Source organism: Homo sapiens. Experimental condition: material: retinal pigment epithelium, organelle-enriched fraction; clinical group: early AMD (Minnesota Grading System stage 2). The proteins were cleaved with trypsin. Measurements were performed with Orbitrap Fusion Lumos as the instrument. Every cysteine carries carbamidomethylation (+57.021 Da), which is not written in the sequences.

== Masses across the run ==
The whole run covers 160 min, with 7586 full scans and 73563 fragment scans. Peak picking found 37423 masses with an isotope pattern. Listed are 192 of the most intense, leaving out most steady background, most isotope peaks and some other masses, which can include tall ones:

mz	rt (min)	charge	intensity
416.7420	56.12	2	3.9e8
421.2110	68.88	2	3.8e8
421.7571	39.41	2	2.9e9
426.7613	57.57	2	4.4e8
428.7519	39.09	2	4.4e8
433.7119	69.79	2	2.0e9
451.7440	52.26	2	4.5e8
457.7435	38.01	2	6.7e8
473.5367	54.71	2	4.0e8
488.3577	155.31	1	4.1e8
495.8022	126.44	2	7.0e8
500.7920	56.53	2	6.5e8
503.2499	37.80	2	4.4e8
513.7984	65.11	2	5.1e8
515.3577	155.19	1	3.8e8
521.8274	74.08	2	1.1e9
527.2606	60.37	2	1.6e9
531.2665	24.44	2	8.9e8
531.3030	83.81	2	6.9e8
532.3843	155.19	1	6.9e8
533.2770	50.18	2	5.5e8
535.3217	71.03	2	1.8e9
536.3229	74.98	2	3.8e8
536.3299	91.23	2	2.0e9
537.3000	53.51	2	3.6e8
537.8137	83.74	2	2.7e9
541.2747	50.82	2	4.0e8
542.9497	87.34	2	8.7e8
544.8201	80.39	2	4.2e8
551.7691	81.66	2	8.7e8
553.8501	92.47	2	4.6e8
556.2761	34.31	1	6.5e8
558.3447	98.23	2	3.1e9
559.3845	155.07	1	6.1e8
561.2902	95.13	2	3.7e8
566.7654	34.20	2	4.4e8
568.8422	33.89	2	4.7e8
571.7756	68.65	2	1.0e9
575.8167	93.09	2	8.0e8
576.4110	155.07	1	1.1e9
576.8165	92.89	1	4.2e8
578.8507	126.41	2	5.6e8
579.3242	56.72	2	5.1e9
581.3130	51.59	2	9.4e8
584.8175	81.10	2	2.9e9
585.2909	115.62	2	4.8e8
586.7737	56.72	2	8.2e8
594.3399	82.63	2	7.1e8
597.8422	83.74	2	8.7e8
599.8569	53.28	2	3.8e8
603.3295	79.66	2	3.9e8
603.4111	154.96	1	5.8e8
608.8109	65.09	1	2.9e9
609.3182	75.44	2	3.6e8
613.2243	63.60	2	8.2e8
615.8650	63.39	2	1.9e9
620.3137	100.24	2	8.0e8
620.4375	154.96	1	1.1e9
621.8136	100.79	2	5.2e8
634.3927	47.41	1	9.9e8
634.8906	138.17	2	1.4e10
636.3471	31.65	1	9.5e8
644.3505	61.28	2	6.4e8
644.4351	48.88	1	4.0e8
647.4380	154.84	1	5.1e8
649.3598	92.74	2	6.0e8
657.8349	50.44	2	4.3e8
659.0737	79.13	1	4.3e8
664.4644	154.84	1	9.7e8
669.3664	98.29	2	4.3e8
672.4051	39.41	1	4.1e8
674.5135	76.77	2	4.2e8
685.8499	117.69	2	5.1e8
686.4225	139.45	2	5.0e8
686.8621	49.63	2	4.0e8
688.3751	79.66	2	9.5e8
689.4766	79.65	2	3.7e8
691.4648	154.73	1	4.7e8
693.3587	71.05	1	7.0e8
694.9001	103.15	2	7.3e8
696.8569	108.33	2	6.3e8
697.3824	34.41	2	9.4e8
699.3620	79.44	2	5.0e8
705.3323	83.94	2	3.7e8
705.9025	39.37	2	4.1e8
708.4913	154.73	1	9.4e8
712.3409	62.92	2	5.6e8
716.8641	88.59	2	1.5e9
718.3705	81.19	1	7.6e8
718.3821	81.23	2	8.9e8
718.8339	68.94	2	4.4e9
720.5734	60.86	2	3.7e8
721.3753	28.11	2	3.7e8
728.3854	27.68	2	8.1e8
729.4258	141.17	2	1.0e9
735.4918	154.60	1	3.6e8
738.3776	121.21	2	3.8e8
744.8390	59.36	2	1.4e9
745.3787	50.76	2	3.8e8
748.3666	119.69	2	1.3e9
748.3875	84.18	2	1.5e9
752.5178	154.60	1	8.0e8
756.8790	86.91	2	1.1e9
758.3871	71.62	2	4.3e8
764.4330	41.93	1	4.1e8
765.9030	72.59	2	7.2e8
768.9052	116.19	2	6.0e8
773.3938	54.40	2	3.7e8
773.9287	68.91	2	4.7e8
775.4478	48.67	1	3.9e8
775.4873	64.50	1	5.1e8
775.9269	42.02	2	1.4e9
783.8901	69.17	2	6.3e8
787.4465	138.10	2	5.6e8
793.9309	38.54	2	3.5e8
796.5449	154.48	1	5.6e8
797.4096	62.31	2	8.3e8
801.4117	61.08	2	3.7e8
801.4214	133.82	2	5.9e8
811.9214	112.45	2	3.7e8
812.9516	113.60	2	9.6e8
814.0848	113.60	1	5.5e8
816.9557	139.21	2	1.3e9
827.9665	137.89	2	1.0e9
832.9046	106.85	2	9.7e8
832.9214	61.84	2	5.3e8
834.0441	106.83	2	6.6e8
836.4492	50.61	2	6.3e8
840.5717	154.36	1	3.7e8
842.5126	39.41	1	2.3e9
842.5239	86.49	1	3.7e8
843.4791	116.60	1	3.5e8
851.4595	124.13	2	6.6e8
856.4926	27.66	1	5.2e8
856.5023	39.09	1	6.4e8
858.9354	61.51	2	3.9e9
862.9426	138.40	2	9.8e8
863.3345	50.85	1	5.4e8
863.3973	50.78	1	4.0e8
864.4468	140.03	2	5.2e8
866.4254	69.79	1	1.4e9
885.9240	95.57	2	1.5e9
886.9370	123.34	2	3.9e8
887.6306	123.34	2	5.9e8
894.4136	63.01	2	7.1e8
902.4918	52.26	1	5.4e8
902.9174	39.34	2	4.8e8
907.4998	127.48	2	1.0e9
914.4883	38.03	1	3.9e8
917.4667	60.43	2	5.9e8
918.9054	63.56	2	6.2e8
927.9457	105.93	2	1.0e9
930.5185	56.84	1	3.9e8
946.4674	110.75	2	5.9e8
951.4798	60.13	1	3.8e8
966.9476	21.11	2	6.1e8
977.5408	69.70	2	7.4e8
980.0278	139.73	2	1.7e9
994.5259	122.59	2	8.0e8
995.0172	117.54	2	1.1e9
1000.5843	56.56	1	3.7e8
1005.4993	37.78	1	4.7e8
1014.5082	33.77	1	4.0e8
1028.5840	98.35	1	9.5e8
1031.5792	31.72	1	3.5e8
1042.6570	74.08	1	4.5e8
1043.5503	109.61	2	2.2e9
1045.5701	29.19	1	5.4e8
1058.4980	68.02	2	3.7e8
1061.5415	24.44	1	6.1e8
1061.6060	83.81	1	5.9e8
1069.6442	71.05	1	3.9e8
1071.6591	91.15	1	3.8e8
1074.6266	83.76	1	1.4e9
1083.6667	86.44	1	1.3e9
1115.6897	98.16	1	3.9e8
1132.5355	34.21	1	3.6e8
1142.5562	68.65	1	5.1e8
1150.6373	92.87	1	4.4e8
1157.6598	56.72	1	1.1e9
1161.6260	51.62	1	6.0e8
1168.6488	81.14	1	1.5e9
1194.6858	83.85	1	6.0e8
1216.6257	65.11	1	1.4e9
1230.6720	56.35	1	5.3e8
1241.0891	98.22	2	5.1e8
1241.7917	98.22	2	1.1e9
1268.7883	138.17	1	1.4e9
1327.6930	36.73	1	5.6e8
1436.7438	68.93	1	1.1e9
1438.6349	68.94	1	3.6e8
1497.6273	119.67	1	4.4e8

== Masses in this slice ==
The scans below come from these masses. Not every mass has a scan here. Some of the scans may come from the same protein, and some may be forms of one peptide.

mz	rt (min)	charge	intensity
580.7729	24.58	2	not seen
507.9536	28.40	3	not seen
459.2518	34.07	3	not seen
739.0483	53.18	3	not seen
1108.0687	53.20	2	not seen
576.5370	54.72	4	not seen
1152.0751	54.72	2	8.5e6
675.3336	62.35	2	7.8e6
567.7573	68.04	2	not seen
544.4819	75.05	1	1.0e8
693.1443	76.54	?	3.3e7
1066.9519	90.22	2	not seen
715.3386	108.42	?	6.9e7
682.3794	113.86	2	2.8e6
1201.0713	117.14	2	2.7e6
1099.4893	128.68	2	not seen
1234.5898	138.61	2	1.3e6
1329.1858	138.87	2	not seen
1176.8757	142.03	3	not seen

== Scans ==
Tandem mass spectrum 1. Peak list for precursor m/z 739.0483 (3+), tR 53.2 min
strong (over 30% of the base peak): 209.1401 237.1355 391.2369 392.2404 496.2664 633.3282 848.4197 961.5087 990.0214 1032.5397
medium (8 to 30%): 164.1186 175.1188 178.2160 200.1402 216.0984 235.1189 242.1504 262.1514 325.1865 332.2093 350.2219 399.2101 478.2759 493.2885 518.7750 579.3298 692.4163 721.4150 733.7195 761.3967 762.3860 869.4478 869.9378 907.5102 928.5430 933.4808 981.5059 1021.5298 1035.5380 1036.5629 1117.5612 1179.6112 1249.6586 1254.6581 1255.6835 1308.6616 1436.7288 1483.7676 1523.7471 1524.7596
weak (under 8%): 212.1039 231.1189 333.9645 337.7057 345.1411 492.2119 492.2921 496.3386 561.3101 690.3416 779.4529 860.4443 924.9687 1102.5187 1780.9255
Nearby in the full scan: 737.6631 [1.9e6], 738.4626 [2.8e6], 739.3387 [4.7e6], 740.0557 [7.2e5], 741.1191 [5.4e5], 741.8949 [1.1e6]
Proposed peptide: HVIQTLSQEFALSQHPHSR
Posterior probability: 99%
Peak annotations: 175.12 (y1) | 209.14 (a2) | 216.10 (SQ internal) | 235.12 (HP internal) | 237.14 (b2) | 242.15 (IQ internal) | 262.15 (y2) | 332.21 (b3-H2O) | 337.71 (b6-H2O 2+) | 345.14 (SQE internal) | 350.22 (b3) | 399.21 (y3) | 478.28 (b4) | 492.21 (SQEF internal) | 496.27 (y4) | 518.78 (b9 2+) | 561.31 (b5-H2O) | 579.33 (b5) | 633.33 (y5) | 692.42 (b6) | 761.40 (y6) | 762.39 (y13 2+) | 779.45 (b7) | 848.42 (y7) | 860.44 (b15 2+) | 869.45 (y15 2+) | 907.51 (b8) | 924.97 (y16-NH3 2+) | 933.48 (y16 2+) | 961.51 (y8) | 981.51 (y17-NH3 2+) | 990.02 (y17 2+) | 1032.54 (y9) | 1036.56 (b9) | 1179.61 (y10) | 1254.66 (b11) | 1308.66 (y11) | 1436.73 (y12) | 1523.75 (y13) | 1524.76 (y13 M+1)

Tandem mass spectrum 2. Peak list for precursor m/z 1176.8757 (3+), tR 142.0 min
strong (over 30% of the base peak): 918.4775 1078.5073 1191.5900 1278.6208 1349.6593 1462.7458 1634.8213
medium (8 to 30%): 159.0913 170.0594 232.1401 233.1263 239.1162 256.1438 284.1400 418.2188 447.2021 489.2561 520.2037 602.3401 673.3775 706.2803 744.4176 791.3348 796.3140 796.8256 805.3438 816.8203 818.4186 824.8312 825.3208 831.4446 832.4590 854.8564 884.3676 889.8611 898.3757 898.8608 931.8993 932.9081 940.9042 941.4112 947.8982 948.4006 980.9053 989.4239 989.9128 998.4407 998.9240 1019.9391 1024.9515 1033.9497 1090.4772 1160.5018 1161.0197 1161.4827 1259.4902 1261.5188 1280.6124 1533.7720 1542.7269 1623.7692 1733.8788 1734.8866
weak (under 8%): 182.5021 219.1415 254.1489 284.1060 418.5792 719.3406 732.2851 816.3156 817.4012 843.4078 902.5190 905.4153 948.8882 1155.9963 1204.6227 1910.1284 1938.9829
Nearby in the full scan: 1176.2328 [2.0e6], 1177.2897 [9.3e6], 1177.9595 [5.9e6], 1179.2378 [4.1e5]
Proposed peptide: WPYGSDGCQAHGFQGFVTALASICSSAAIAWGR
Posterior probability: 99%
Peak annotations: 159.09 (imm W) | 232.14 (y2) | 256.14 (a2) | 284.14 (b2) | 418.22 (y3) | 447.20 (b3) | 489.26 (y4) | 520.20 (PYGSD internal) | 602.34 (y5) | 673.38 (y6) | 706.28 (b6) | 732.29 (b13 2+) | 744.42 (y7) | 796.31 (b14 2+) | 816.32 (b15-NH3 2+) | 816.82 (b15-NH3 2+ M+1) | 824.83 (b15 2+) | 831.44 (y8) | 889.86 (b16-NH3 2+) | 898.38 (b16 2+) | 918.48 (y9) | 947.90 (b17 2+) | 948.40 (b17 2+ M+1) | 989.42 (b18-H2O 2+) | 989.91 (b18-NH3 2+) | 1033.95 (b19 2+) | 1078.51 (y10) | 1090.48 (b20 2+) | 1160.50 (b22-H2O 2+) | 1191.59 (y11) | 1259.49 (b11) | 1278.62 (y12) | 1349.66 (y13) | 1462.75 (y14) | 1533.77 (y15) | 1634.82 (y16) | 1733.88 (y17) | 1734.89 (y17 M+1)

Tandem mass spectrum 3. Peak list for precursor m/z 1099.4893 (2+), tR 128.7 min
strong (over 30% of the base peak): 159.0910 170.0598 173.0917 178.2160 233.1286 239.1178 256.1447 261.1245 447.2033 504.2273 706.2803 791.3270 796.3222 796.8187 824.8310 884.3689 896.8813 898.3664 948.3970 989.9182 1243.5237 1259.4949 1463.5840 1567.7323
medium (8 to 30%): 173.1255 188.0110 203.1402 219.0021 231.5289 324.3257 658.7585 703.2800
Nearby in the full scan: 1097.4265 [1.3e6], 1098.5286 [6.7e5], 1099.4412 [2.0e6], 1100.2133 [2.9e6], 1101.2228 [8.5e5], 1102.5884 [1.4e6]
Compared with scan 2, this peptide measures about 1330.64 Da lighter. The peaks in common include scan 2's b3, b6, b11, b14 2+, b15 2+ and b16 2+.
Proposed peptide: WPYGSDGCQAHGFQGFVTAL
Posterior probability: 99%
Peak annotations: 159.09 (imm W) | 173.09 (TA internal) | 203.14 (y2) | 233.13 (PY-CO internal) | 256.14 (a2) | 261.12 (PY internal) | 447.20 (b3) | 504.23 (b4) | 658.76 (b12 2+) | 706.28 (b6) | 796.32 (b14 2+) | 796.82 (b14 2+ M+1) | 824.83 (b15 2+) | 898.37 (b16 2+) | 989.92 (b18-NH3 2+) | 1259.49 (b11) | 1463.58 (b13)

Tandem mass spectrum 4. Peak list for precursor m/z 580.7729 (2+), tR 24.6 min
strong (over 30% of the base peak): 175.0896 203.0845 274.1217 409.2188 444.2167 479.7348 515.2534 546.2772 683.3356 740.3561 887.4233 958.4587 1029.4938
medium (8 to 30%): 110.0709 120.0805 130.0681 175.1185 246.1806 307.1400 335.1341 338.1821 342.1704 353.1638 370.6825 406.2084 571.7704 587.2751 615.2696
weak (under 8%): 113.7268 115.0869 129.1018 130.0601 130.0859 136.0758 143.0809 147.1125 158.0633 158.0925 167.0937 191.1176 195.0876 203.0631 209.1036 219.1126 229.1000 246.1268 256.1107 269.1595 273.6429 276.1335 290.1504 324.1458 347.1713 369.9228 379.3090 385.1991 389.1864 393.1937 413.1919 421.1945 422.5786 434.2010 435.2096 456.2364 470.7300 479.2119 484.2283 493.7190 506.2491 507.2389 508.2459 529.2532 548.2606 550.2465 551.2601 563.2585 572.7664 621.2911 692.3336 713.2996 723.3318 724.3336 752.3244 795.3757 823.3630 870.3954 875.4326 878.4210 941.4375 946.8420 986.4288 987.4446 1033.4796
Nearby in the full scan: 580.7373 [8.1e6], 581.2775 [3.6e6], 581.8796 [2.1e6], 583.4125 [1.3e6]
Proposed peptide: MAAFGHHAYR
Posterior probability: 99%
Peak annotations: 110.07 (imm H) | 115.09 (AA-CO internal) | 120.08 (imm F) | 136.08 (imm Y) | 143.08 (AA internal) | 158.09 (y1-NH3) | 167.09 (GH-CO internal) | 175.09 (a2) | 175.12 (y1) | 191.12 (AF-CO internal) | 195.09 (GH internal) | 203.08 (b2) | 209.10 (HA internal) | 219.11 (AF internal) | 246.13 (a3) | 256.11 (b3-H2O) | 274.12 (b3) | 276.13 (AFG internal) | 290.15 (AAF internal) | 338.18 (y2) | 342.17 (y5 2+) | 347.17 (AAFG internal) | 370.68 (y6 2+) | 409.22 (y3) | 413.19 (AFGH internal) | 444.22 (y7 2+) | 479.21 (FGHH internal) | 479.73 (y8 2+) | 493.72 (b9 2+) | 515.25 (y9 2+) | 529.25 (y4-NH3) | 546.28 (y4) | 571.77 (p-H2O 2+) | 587.28 (a6) | 615.27 (b6) | 683.34 (y5) | 723.33 (y6-NH3) | 724.33 (a7) | 740.36 (y6) | 752.32 (b7) | 795.38 (a8) | 823.36 (b8) | 870.40 (y7-NH3) | 887.42 (y7) | 941.44 (y8-NH3) | 958.46 (y8) | 986.43 (b9) | 1029.49 (y9)

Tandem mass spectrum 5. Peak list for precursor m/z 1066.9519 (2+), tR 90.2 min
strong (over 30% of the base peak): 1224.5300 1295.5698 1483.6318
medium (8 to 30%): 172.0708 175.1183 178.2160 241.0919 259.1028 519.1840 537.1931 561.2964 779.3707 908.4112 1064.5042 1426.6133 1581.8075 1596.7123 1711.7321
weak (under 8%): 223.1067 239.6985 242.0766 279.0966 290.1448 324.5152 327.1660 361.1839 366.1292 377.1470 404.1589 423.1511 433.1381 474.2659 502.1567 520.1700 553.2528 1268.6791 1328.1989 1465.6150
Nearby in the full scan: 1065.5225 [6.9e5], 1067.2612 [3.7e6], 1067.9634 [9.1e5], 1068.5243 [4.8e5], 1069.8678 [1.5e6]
Proposed peptide: NGSYDIGMACGVESMSLADR
Posterior probability: 99%
Peak annotations: 172.07 (b2) | 175.12 (y1) | 241.09 (b3-H2O) | 242.08 (b3-NH3) | 259.10 (b3) | 279.10 (YD internal) | 290.14 (y2) | 361.18 (y3) | 366.13 (SYD internal) | 404.16 (b4-H2O) | 423.15 (GSYD internal) | 474.27 (y4) | 519.18 (b5-H2O) | 520.17 (b5-NH3) | 537.19 (b5) | 561.30 (y5) | 779.37 (y7) | 908.41 (y8) | 1064.50 (y10) | 1224.53 (y11) | 1295.57 (y12) | 1426.61 (y13) | 1465.62 (y14-H2O) | 1483.63 (y14) | 1596.71 (y15) | 1711.73 (y16)

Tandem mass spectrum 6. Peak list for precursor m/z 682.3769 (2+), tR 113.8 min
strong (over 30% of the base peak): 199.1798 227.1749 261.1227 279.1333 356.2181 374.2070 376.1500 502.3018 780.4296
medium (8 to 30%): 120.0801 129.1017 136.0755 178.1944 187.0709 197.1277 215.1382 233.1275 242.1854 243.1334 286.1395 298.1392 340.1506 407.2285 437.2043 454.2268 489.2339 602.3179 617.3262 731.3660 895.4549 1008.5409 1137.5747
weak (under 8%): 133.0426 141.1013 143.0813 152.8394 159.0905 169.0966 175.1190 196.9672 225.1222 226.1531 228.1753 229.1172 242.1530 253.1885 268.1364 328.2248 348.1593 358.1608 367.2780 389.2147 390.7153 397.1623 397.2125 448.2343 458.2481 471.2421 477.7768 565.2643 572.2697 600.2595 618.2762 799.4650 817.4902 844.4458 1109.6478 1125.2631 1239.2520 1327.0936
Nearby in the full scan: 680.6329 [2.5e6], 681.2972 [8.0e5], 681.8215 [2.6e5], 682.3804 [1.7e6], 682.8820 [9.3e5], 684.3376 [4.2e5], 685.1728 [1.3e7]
Proposed peptide: LLEIDPYLKPY
Posterior probability: 99%
Peak annotations: 136.08 (imm Y) | 199.18 (a2) | 215.14 (LE-CO internal) | 225.12 (LE-H2O internal) | 226.15 (KP internal) | 227.17 (b2) | 229.12 (ID internal) | 242.19 (LK internal) | 243.13 (LE internal) | 261.12 (y2-H2O) | 279.13 (y2) | 328.22 (a3) | 340.15 (EID-H2O internal) | 356.22 (b3) | 358.16 (EID internal) | 374.21 (PYL internal) | 376.15 (DPY internal) | 389.21 (y3-H2O) | 390.72 (y6 2+) | 407.23 (y3) | 448.23 (y7 2+) | 471.24 (LEID internal) | 489.23 (IDPY internal) | 502.30 (y4-H2O) | 617.33 (y10-NH3 2+) | 780.43 (y6) | 844.45 (b7) | 895.45 (y7) | 1008.54 (y8) | 1137.57 (y9)

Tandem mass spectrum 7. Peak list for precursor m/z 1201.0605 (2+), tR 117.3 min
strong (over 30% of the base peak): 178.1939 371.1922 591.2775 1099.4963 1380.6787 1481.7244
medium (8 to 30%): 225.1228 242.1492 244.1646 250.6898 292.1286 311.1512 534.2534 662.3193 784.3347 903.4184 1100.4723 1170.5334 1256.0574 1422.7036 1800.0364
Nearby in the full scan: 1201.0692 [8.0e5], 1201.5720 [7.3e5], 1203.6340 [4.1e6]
Proposed peptide: (ac)-SLQYGAEETPLAGSYGAADSFPK
Posterior probability: 90%
Peak annotations: 225.12 (b2-H2O) | 242.15 (LQ internal) | 244.16 (y2) | 292.13 (QY internal) | 371.19 (b3) | 534.25 (b4) | 591.28 (b5) | 662.32 (b6) | 1099.50 (y11) | 1100.47 (b10-H2O) | 1170.53 (y12) | 1380.68 (y14) | 1481.72 (y15)

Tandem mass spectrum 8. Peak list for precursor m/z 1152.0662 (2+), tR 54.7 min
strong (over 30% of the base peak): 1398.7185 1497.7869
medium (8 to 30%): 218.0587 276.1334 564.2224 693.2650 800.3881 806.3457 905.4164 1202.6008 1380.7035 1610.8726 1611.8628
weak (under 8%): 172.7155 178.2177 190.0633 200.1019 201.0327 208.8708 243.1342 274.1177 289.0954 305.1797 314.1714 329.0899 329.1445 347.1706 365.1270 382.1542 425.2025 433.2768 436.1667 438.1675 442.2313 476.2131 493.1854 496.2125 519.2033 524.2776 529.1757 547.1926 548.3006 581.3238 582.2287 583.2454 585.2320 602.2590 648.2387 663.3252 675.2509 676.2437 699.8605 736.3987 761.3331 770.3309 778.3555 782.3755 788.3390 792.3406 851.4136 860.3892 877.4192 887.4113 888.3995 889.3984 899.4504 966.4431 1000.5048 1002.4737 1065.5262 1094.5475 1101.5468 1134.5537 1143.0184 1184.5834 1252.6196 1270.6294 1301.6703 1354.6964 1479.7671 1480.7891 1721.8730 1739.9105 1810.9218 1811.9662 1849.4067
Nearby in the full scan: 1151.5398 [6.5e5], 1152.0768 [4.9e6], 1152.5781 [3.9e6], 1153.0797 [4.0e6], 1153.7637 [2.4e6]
Proposed peptide: GCFQAEIVPVTTTVHDDKGTK
Posterior probability: 99%
Peak annotations: 190.06 (a2) | 200.10 (QA internal) | 218.06 (b2) | 243.13 (EI internal) | 276.13 (FQ internal) | 305.18 (y3) | 314.17 (AEI internal) | 329.14 (QAE internal) | 347.17 (FQA internal) | 365.13 (b3) | 433.28 (y4) | 436.17 (CFQ internal) | 442.23 (QAEI internal) | 476.21 (FQAE internal) | 493.19 (b4) | 496.21 (HDDK internal) | 547.19 (b5-NH3) | 548.30 (y5) | 564.22 (b5) | 663.33 (y6) | 675.25 (b6-H2O) | 676.24 (b6-NH3) | 693.27 (b6) | 699.86 (y13 2+) | 778.36 (a7) | 782.38 (y7-H2O) | 788.34 (b7-H2O) | 800.39 (y7) | 806.35 (b7) | 877.42 (a8) | 887.41 (b8-H2O) | 888.40 (b8-NH3) | 899.45 (y8) | 905.42 (b8) | 1000.50 (y9) | 1002.47 (b9) | 1101.55 (b10) | 1184.58 (b11-H2O) | 1301.67 (y12) | 1380.70 (y13-H2O) | 1398.72 (y13) | 1479.77 (y14-H2O) | 1497.79 (y14) | 1610.87 (y15) | 1611.86 (y15 M+1) | 1739.91 (y16)

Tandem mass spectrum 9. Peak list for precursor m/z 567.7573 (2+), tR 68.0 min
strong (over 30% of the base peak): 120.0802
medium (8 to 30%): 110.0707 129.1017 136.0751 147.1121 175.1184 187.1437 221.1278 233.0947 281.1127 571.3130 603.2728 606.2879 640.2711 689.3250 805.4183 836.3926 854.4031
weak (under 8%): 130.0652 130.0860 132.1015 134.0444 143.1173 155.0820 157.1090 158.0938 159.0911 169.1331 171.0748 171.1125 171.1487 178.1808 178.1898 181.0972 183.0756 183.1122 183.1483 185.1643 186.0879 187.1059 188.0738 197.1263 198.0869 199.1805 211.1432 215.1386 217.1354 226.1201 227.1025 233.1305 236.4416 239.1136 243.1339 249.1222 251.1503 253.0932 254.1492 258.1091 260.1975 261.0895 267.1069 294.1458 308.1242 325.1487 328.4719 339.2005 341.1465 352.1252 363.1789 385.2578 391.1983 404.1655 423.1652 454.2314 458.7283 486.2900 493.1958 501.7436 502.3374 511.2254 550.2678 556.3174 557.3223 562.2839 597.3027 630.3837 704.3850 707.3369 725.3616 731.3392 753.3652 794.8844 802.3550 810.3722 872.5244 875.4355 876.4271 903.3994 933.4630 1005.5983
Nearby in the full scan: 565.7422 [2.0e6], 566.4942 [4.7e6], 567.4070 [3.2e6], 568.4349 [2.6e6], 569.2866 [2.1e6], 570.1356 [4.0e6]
Proposed peptide: FPEHELTFD
Posterior probability: 70%
Could also be: other (30%)
Peak annotations: 110.07 (imm H) | 120.08 (imm F) | 134.04 (y1) | 217.14 (a2) | 281.11 (y2) | 511.23 (b4) | 606.29 (PEHEL internal) | 640.27 (b5) | 707.34 (PEHELT internal) | 836.39 (b7-H2O) | 854.40 (b7)

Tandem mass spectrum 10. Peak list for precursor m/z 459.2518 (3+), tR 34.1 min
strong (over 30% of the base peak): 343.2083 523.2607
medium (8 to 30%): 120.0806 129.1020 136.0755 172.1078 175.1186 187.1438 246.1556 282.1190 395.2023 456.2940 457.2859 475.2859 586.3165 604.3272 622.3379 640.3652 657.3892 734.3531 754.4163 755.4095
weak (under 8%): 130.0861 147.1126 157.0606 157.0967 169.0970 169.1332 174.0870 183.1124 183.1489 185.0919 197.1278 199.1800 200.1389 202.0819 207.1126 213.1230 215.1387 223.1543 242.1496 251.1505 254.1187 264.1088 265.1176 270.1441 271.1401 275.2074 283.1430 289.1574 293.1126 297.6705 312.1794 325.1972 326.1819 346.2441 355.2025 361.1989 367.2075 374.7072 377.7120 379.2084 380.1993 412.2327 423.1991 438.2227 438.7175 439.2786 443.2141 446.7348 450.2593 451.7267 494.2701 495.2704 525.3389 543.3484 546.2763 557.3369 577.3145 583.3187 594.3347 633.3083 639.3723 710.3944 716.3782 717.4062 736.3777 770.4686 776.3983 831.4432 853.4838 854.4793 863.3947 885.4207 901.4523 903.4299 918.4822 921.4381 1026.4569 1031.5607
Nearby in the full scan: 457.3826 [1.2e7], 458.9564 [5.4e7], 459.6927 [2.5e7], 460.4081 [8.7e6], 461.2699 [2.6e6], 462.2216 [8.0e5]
Proposed peptide: SGHLQVNT(-h2o)TLPAR
Posterior probability: 85%
Could also be: other (15%)
Peak annotations: 157.10 (T(-h2o)T-CO internal) | 169.10 (PA internal) | 172.11 (y3 2+) | 175.12 (y1) | 185.09 (T(-h2o)T internal) | 187.14 (TL-CO internal) | 197.13 (TL-H2O internal) | 215.14 (TL internal) | 223.15 (HL-CO internal) | 242.15 (LQ internal) | 246.16 (y2) | 251.15 (HL internal) | 264.11 (b3-H2O) | 282.12 (b3) | 312.18 (y6-NH3 2+) | 325.20 (y3-H2O) | 326.18 (y3-NH3) | 343.21 (y3) | 367.21 (a4) | 377.71 (y7 2+) | 379.21 (HLQ internal) | 395.20 (b4) | 451.73 (b9-H2O 2+) | 456.29 (y4) | 523.26 (b5) | 557.34 (y5) | 594.33 (a6) | 604.33 (b6-H2O) | 622.34 (b6) | 640.37 (y6) | 736.38 (b7) | 754.42 (y7) | 853.48 (y8) | 903.43 (b9-NH3)

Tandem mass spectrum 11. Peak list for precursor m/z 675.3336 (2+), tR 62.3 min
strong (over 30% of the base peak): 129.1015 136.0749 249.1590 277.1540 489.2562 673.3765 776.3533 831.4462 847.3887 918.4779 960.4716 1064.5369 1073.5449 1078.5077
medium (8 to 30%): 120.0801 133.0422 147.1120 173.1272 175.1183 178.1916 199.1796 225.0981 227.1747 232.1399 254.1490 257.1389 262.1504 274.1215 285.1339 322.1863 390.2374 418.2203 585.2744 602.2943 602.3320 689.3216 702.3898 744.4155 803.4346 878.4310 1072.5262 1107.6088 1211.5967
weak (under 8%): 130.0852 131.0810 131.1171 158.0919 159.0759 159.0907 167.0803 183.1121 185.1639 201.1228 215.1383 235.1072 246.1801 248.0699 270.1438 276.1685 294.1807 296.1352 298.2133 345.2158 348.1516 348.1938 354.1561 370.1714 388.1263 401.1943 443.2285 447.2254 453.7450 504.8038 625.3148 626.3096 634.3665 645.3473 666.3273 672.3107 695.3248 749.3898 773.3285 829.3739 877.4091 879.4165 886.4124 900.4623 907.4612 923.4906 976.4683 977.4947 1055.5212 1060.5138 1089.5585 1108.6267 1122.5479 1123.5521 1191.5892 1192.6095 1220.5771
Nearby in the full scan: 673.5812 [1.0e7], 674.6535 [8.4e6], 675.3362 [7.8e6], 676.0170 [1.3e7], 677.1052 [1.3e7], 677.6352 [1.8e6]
Compared with scan 2, this peptide measures about 2178.95 Da lighter. Recurring here: that scan's y3, y4, y6, y7, y8, y9, y10 and y11.
Proposed peptide: ASICSSAAIAWGR
Posterior probability: 99%
Peak annotations: 131.08 (a2) | 133.04 (imm C(cam)) | 158.09 (y1-NH3) | 159.08 (b2) | 159.09 (imm W) | 175.12 (y1) | 232.14 (y2) | 254.15 (b3-H2O) | 401.19 (y3-NH3) | 418.22 (y3) | 489.26 (y4) | 666.33 (p-H2O 2+) | 673.38 (y6) | 744.42 (y7) | 831.45 (y8) | 900.46 (y9-H2O) | 918.48 (y9) | 1078.51 (y10) | 1191.59 (y11)

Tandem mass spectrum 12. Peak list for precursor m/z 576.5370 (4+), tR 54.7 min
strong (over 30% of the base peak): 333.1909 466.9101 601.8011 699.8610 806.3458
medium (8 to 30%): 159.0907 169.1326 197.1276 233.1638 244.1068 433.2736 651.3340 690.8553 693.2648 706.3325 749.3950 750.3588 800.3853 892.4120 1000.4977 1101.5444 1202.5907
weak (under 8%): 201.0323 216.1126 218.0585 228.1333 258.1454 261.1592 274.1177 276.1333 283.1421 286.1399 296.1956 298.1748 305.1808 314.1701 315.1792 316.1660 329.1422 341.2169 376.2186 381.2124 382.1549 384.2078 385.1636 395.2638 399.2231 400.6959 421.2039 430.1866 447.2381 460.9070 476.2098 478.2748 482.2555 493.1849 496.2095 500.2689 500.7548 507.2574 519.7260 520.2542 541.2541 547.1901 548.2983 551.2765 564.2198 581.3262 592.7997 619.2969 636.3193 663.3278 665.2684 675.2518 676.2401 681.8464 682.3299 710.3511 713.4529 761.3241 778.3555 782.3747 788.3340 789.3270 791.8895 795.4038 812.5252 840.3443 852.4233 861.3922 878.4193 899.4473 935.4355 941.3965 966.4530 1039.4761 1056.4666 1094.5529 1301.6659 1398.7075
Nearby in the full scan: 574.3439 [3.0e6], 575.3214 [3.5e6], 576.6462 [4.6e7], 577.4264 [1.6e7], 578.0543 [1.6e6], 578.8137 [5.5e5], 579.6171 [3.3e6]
The same neutral mass as scan 8, at another charge and at about the same time. Shared peaks include that scan's y5, y6, y7, y8, y9, y12, y13 and y13 2+.
Proposed peptide: GCFQAEIVPVTTTVHDDKGTK
Posterior probability: 99%
Peak annotations: 169.13 (VP-CO internal) | 197.13 (VP internal) | 218.06 (b2) | 276.13 (FQ internal) | 296.20 (VPV internal) | 298.17 (PVT internal) | 305.18 (y3) | 314.17 (AEI internal) | 329.14 (QAE internal) | 399.22 (PVTT internal) | 400.70 (y7 2+) | 433.27 (y4) | 466.91 (y13 3+) | 476.21 (FQAE internal) | 493.18 (b4) | 496.21 (HDDK internal) | 500.27 (PVTTT internal) | 500.75 (y9 2+) | 547.19 (b5-NH3) | 548.30 (y5) | 551.28 (y10 2+) | 564.22 (b5) | 592.80 (y11-H2O 2+) | 601.80 (y11 2+) | 651.33 (y12 2+) | 663.33 (y6) | 665.27 (a6) | 675.25 (b6-H2O) | 676.24 (b6-NH3) | 690.86 (y13-H2O 2+) | 693.26 (b6) | 699.86 (y13 2+) | 749.40 (y14 2+) | 778.36 (a7) | 782.37 (y7-H2O) | 788.33 (b7-H2O) | 789.33 (b7-NH3) | 800.39 (y7) | 806.35 (b7) | 878.42 (b16 2+) | 899.45 (y8) | 1000.50 (y9) | 1101.54 (b10) | 1202.59 (b11) | 1301.67 (y12) | 1398.71 (y13)

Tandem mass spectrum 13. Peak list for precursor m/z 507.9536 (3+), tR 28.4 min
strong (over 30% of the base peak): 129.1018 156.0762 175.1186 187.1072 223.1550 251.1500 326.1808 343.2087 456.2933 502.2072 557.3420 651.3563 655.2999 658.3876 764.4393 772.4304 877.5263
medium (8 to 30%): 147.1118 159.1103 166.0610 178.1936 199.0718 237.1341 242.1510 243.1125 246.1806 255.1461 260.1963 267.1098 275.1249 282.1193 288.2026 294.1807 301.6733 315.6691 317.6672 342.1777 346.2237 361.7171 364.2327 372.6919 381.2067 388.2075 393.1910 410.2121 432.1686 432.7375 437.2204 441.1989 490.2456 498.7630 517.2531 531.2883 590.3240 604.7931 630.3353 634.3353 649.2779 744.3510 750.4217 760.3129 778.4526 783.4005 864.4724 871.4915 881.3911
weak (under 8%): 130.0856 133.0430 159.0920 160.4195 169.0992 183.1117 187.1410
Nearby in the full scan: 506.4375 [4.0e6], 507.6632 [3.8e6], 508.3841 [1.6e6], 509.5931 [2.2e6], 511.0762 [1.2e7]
Against scan 10, this peptide measures about 146.11 Da heavier. The peaks in common include scan 10's y1, y3, y4 and y5.
Proposed peptide: KSGHLQVNTTLPAR
Posterior probability: 99%
Peak annotations: 175.12 (y1) | 255.15 (b3-H2O) | 282.12 (SGH internal) | 317.67 (b6-NH3 2+) | 326.18 (b6 2+) | 342.18 (QVN internal) | 343.21 (y3) | 393.19 (b4-NH3) | 410.21 (b4) | 432.74 (b8 2+) | 456.29 (y4) | 557.34 (y5) | 590.32 (b11 2+) | 630.34 (b12-NH3 2+) | 634.34 (b6-NH3) | 651.36 (b6) | 658.39 (y6) | 750.42 (b7) | 772.43 (y7) | 864.47 (b8) | 871.49 (y8)

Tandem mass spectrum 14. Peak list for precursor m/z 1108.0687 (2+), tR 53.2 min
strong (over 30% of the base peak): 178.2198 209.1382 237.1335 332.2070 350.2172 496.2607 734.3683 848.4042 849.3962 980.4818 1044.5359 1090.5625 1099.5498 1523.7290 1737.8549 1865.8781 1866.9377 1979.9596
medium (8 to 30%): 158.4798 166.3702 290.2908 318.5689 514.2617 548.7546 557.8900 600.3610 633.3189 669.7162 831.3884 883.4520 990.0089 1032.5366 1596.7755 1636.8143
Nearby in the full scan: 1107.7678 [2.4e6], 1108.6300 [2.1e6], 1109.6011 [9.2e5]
Same neutral mass as scan 1, at another charge and at about the same time. Recurring here: scan 1's b2, b3, y4, y5, y7, y9, y13 and y17 2+.
Proposed peptide: HVIQTLSQEFALSQHPHSR
Posterior probability: 99%
Peak annotations: 209.14 (a2) | 237.13 (b2) | 332.21 (b3-H2O) | 350.22 (b3) | 496.26 (y4) | 633.32 (y5) | 831.39 (y7-NH3) | 848.40 (y7) | 990.01 (y17 2+) | 1032.54 (y9) | 1099.55 (p-NH3 2+) | 1523.73 (y13) | 1636.81 (y14) | 1737.85 (y15)

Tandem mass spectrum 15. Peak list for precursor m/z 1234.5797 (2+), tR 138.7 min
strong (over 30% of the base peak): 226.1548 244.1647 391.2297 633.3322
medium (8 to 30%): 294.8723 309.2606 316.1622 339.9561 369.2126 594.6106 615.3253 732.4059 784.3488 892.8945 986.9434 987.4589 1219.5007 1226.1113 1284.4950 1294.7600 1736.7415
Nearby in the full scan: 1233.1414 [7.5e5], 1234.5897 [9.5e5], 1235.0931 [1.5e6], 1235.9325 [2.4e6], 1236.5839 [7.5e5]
Proposed peptide: EGPLVHVACCCGNIFSYLFPK
Posterior probability: 90%
Peak annotations: 226.15 (y2-H2O) | 244.16 (y2) | 391.23 (y3) | 615.33 (b6-H2O) | 633.33 (b6) | 732.41 (b7) | 784.35 (b14 2+) | 892.89 (b16-NH3 2+) | 986.94 (y16 2+) | 1736.74 (y14)

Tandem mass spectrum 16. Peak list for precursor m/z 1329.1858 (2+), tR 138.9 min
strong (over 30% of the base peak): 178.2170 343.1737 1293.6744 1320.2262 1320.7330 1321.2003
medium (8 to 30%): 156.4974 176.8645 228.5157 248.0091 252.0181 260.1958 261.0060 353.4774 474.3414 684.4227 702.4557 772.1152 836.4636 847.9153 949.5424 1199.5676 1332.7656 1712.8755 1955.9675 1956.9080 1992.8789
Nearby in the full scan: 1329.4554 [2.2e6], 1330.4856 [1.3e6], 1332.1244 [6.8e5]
Proposed peptide: RGEPPLSVLTQDSMTVEDVETLIK
Posterior probability: 90%
Peak annotations: 260.20 (y2) | 343.17 (b3) | 684.42 (y6-H2O) | 836.46 (b8) | 847.92 (b16-NH3 2+) | 949.54 (b9) | 1293.67 (b12) | 1955.97 (b18)

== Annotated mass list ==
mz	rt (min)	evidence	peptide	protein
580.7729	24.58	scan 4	MAAFGHHAYR	SLC27A1
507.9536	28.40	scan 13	KSGHLQVNTTLPAR	RGR
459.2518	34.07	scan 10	SGHLQVNT(-h2o)TLPAR	RGR
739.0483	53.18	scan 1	HVIQTLSQEFALSQHPHSR	VAC14
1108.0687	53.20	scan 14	HVIQTLSQEFALSQHPHSR	VAC14
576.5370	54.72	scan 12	GCFQAEIVPVTTTVHDDKGTK	ACAA1
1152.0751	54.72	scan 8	GCFQAEIVPVTTTVHDDKGTK	ACAA1
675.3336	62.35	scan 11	ASICSSAAIAWGR	RGR
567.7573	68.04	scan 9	FPEHELTFD (uncertain)	HYOU1, if the peptide is right
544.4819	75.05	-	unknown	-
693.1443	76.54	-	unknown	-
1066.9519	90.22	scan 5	NGSYDIGMACGVESMSLADR	ACAA1
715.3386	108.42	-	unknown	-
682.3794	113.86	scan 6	LLEIDPYLKPY	GBE1
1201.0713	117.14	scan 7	(ac)-SLQYGAEETPLAGSYGAADSFPK	RRAGC
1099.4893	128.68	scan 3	WPYGSDGCQAHGFQGFVTAL	RGR
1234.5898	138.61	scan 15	EGPLVHVACCCGNIFSYLFPK	CLCN3
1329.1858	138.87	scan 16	RGEPPLSVLTQDSMTVEDVETLIK	CLCN4
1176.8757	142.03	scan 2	WPYGSDGCQAHGFQGFVTALASICSSAAIAWGR	RGR

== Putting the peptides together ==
- Scans 2, 3, 10, 11 and 13: 5 peptides of RPE-retinal G protein-coupled receptor (RGR, P47804). These scans cover residues 81-113 and 205-218 of its 291 residues.
- Scans 5, 8 and 12: 2 peptides of 3-ketoacyl-CoA thiolase, peroxisomal (ACAA1, P09110). These scans cover residues 139-158 and 217-237 of its 424 residues.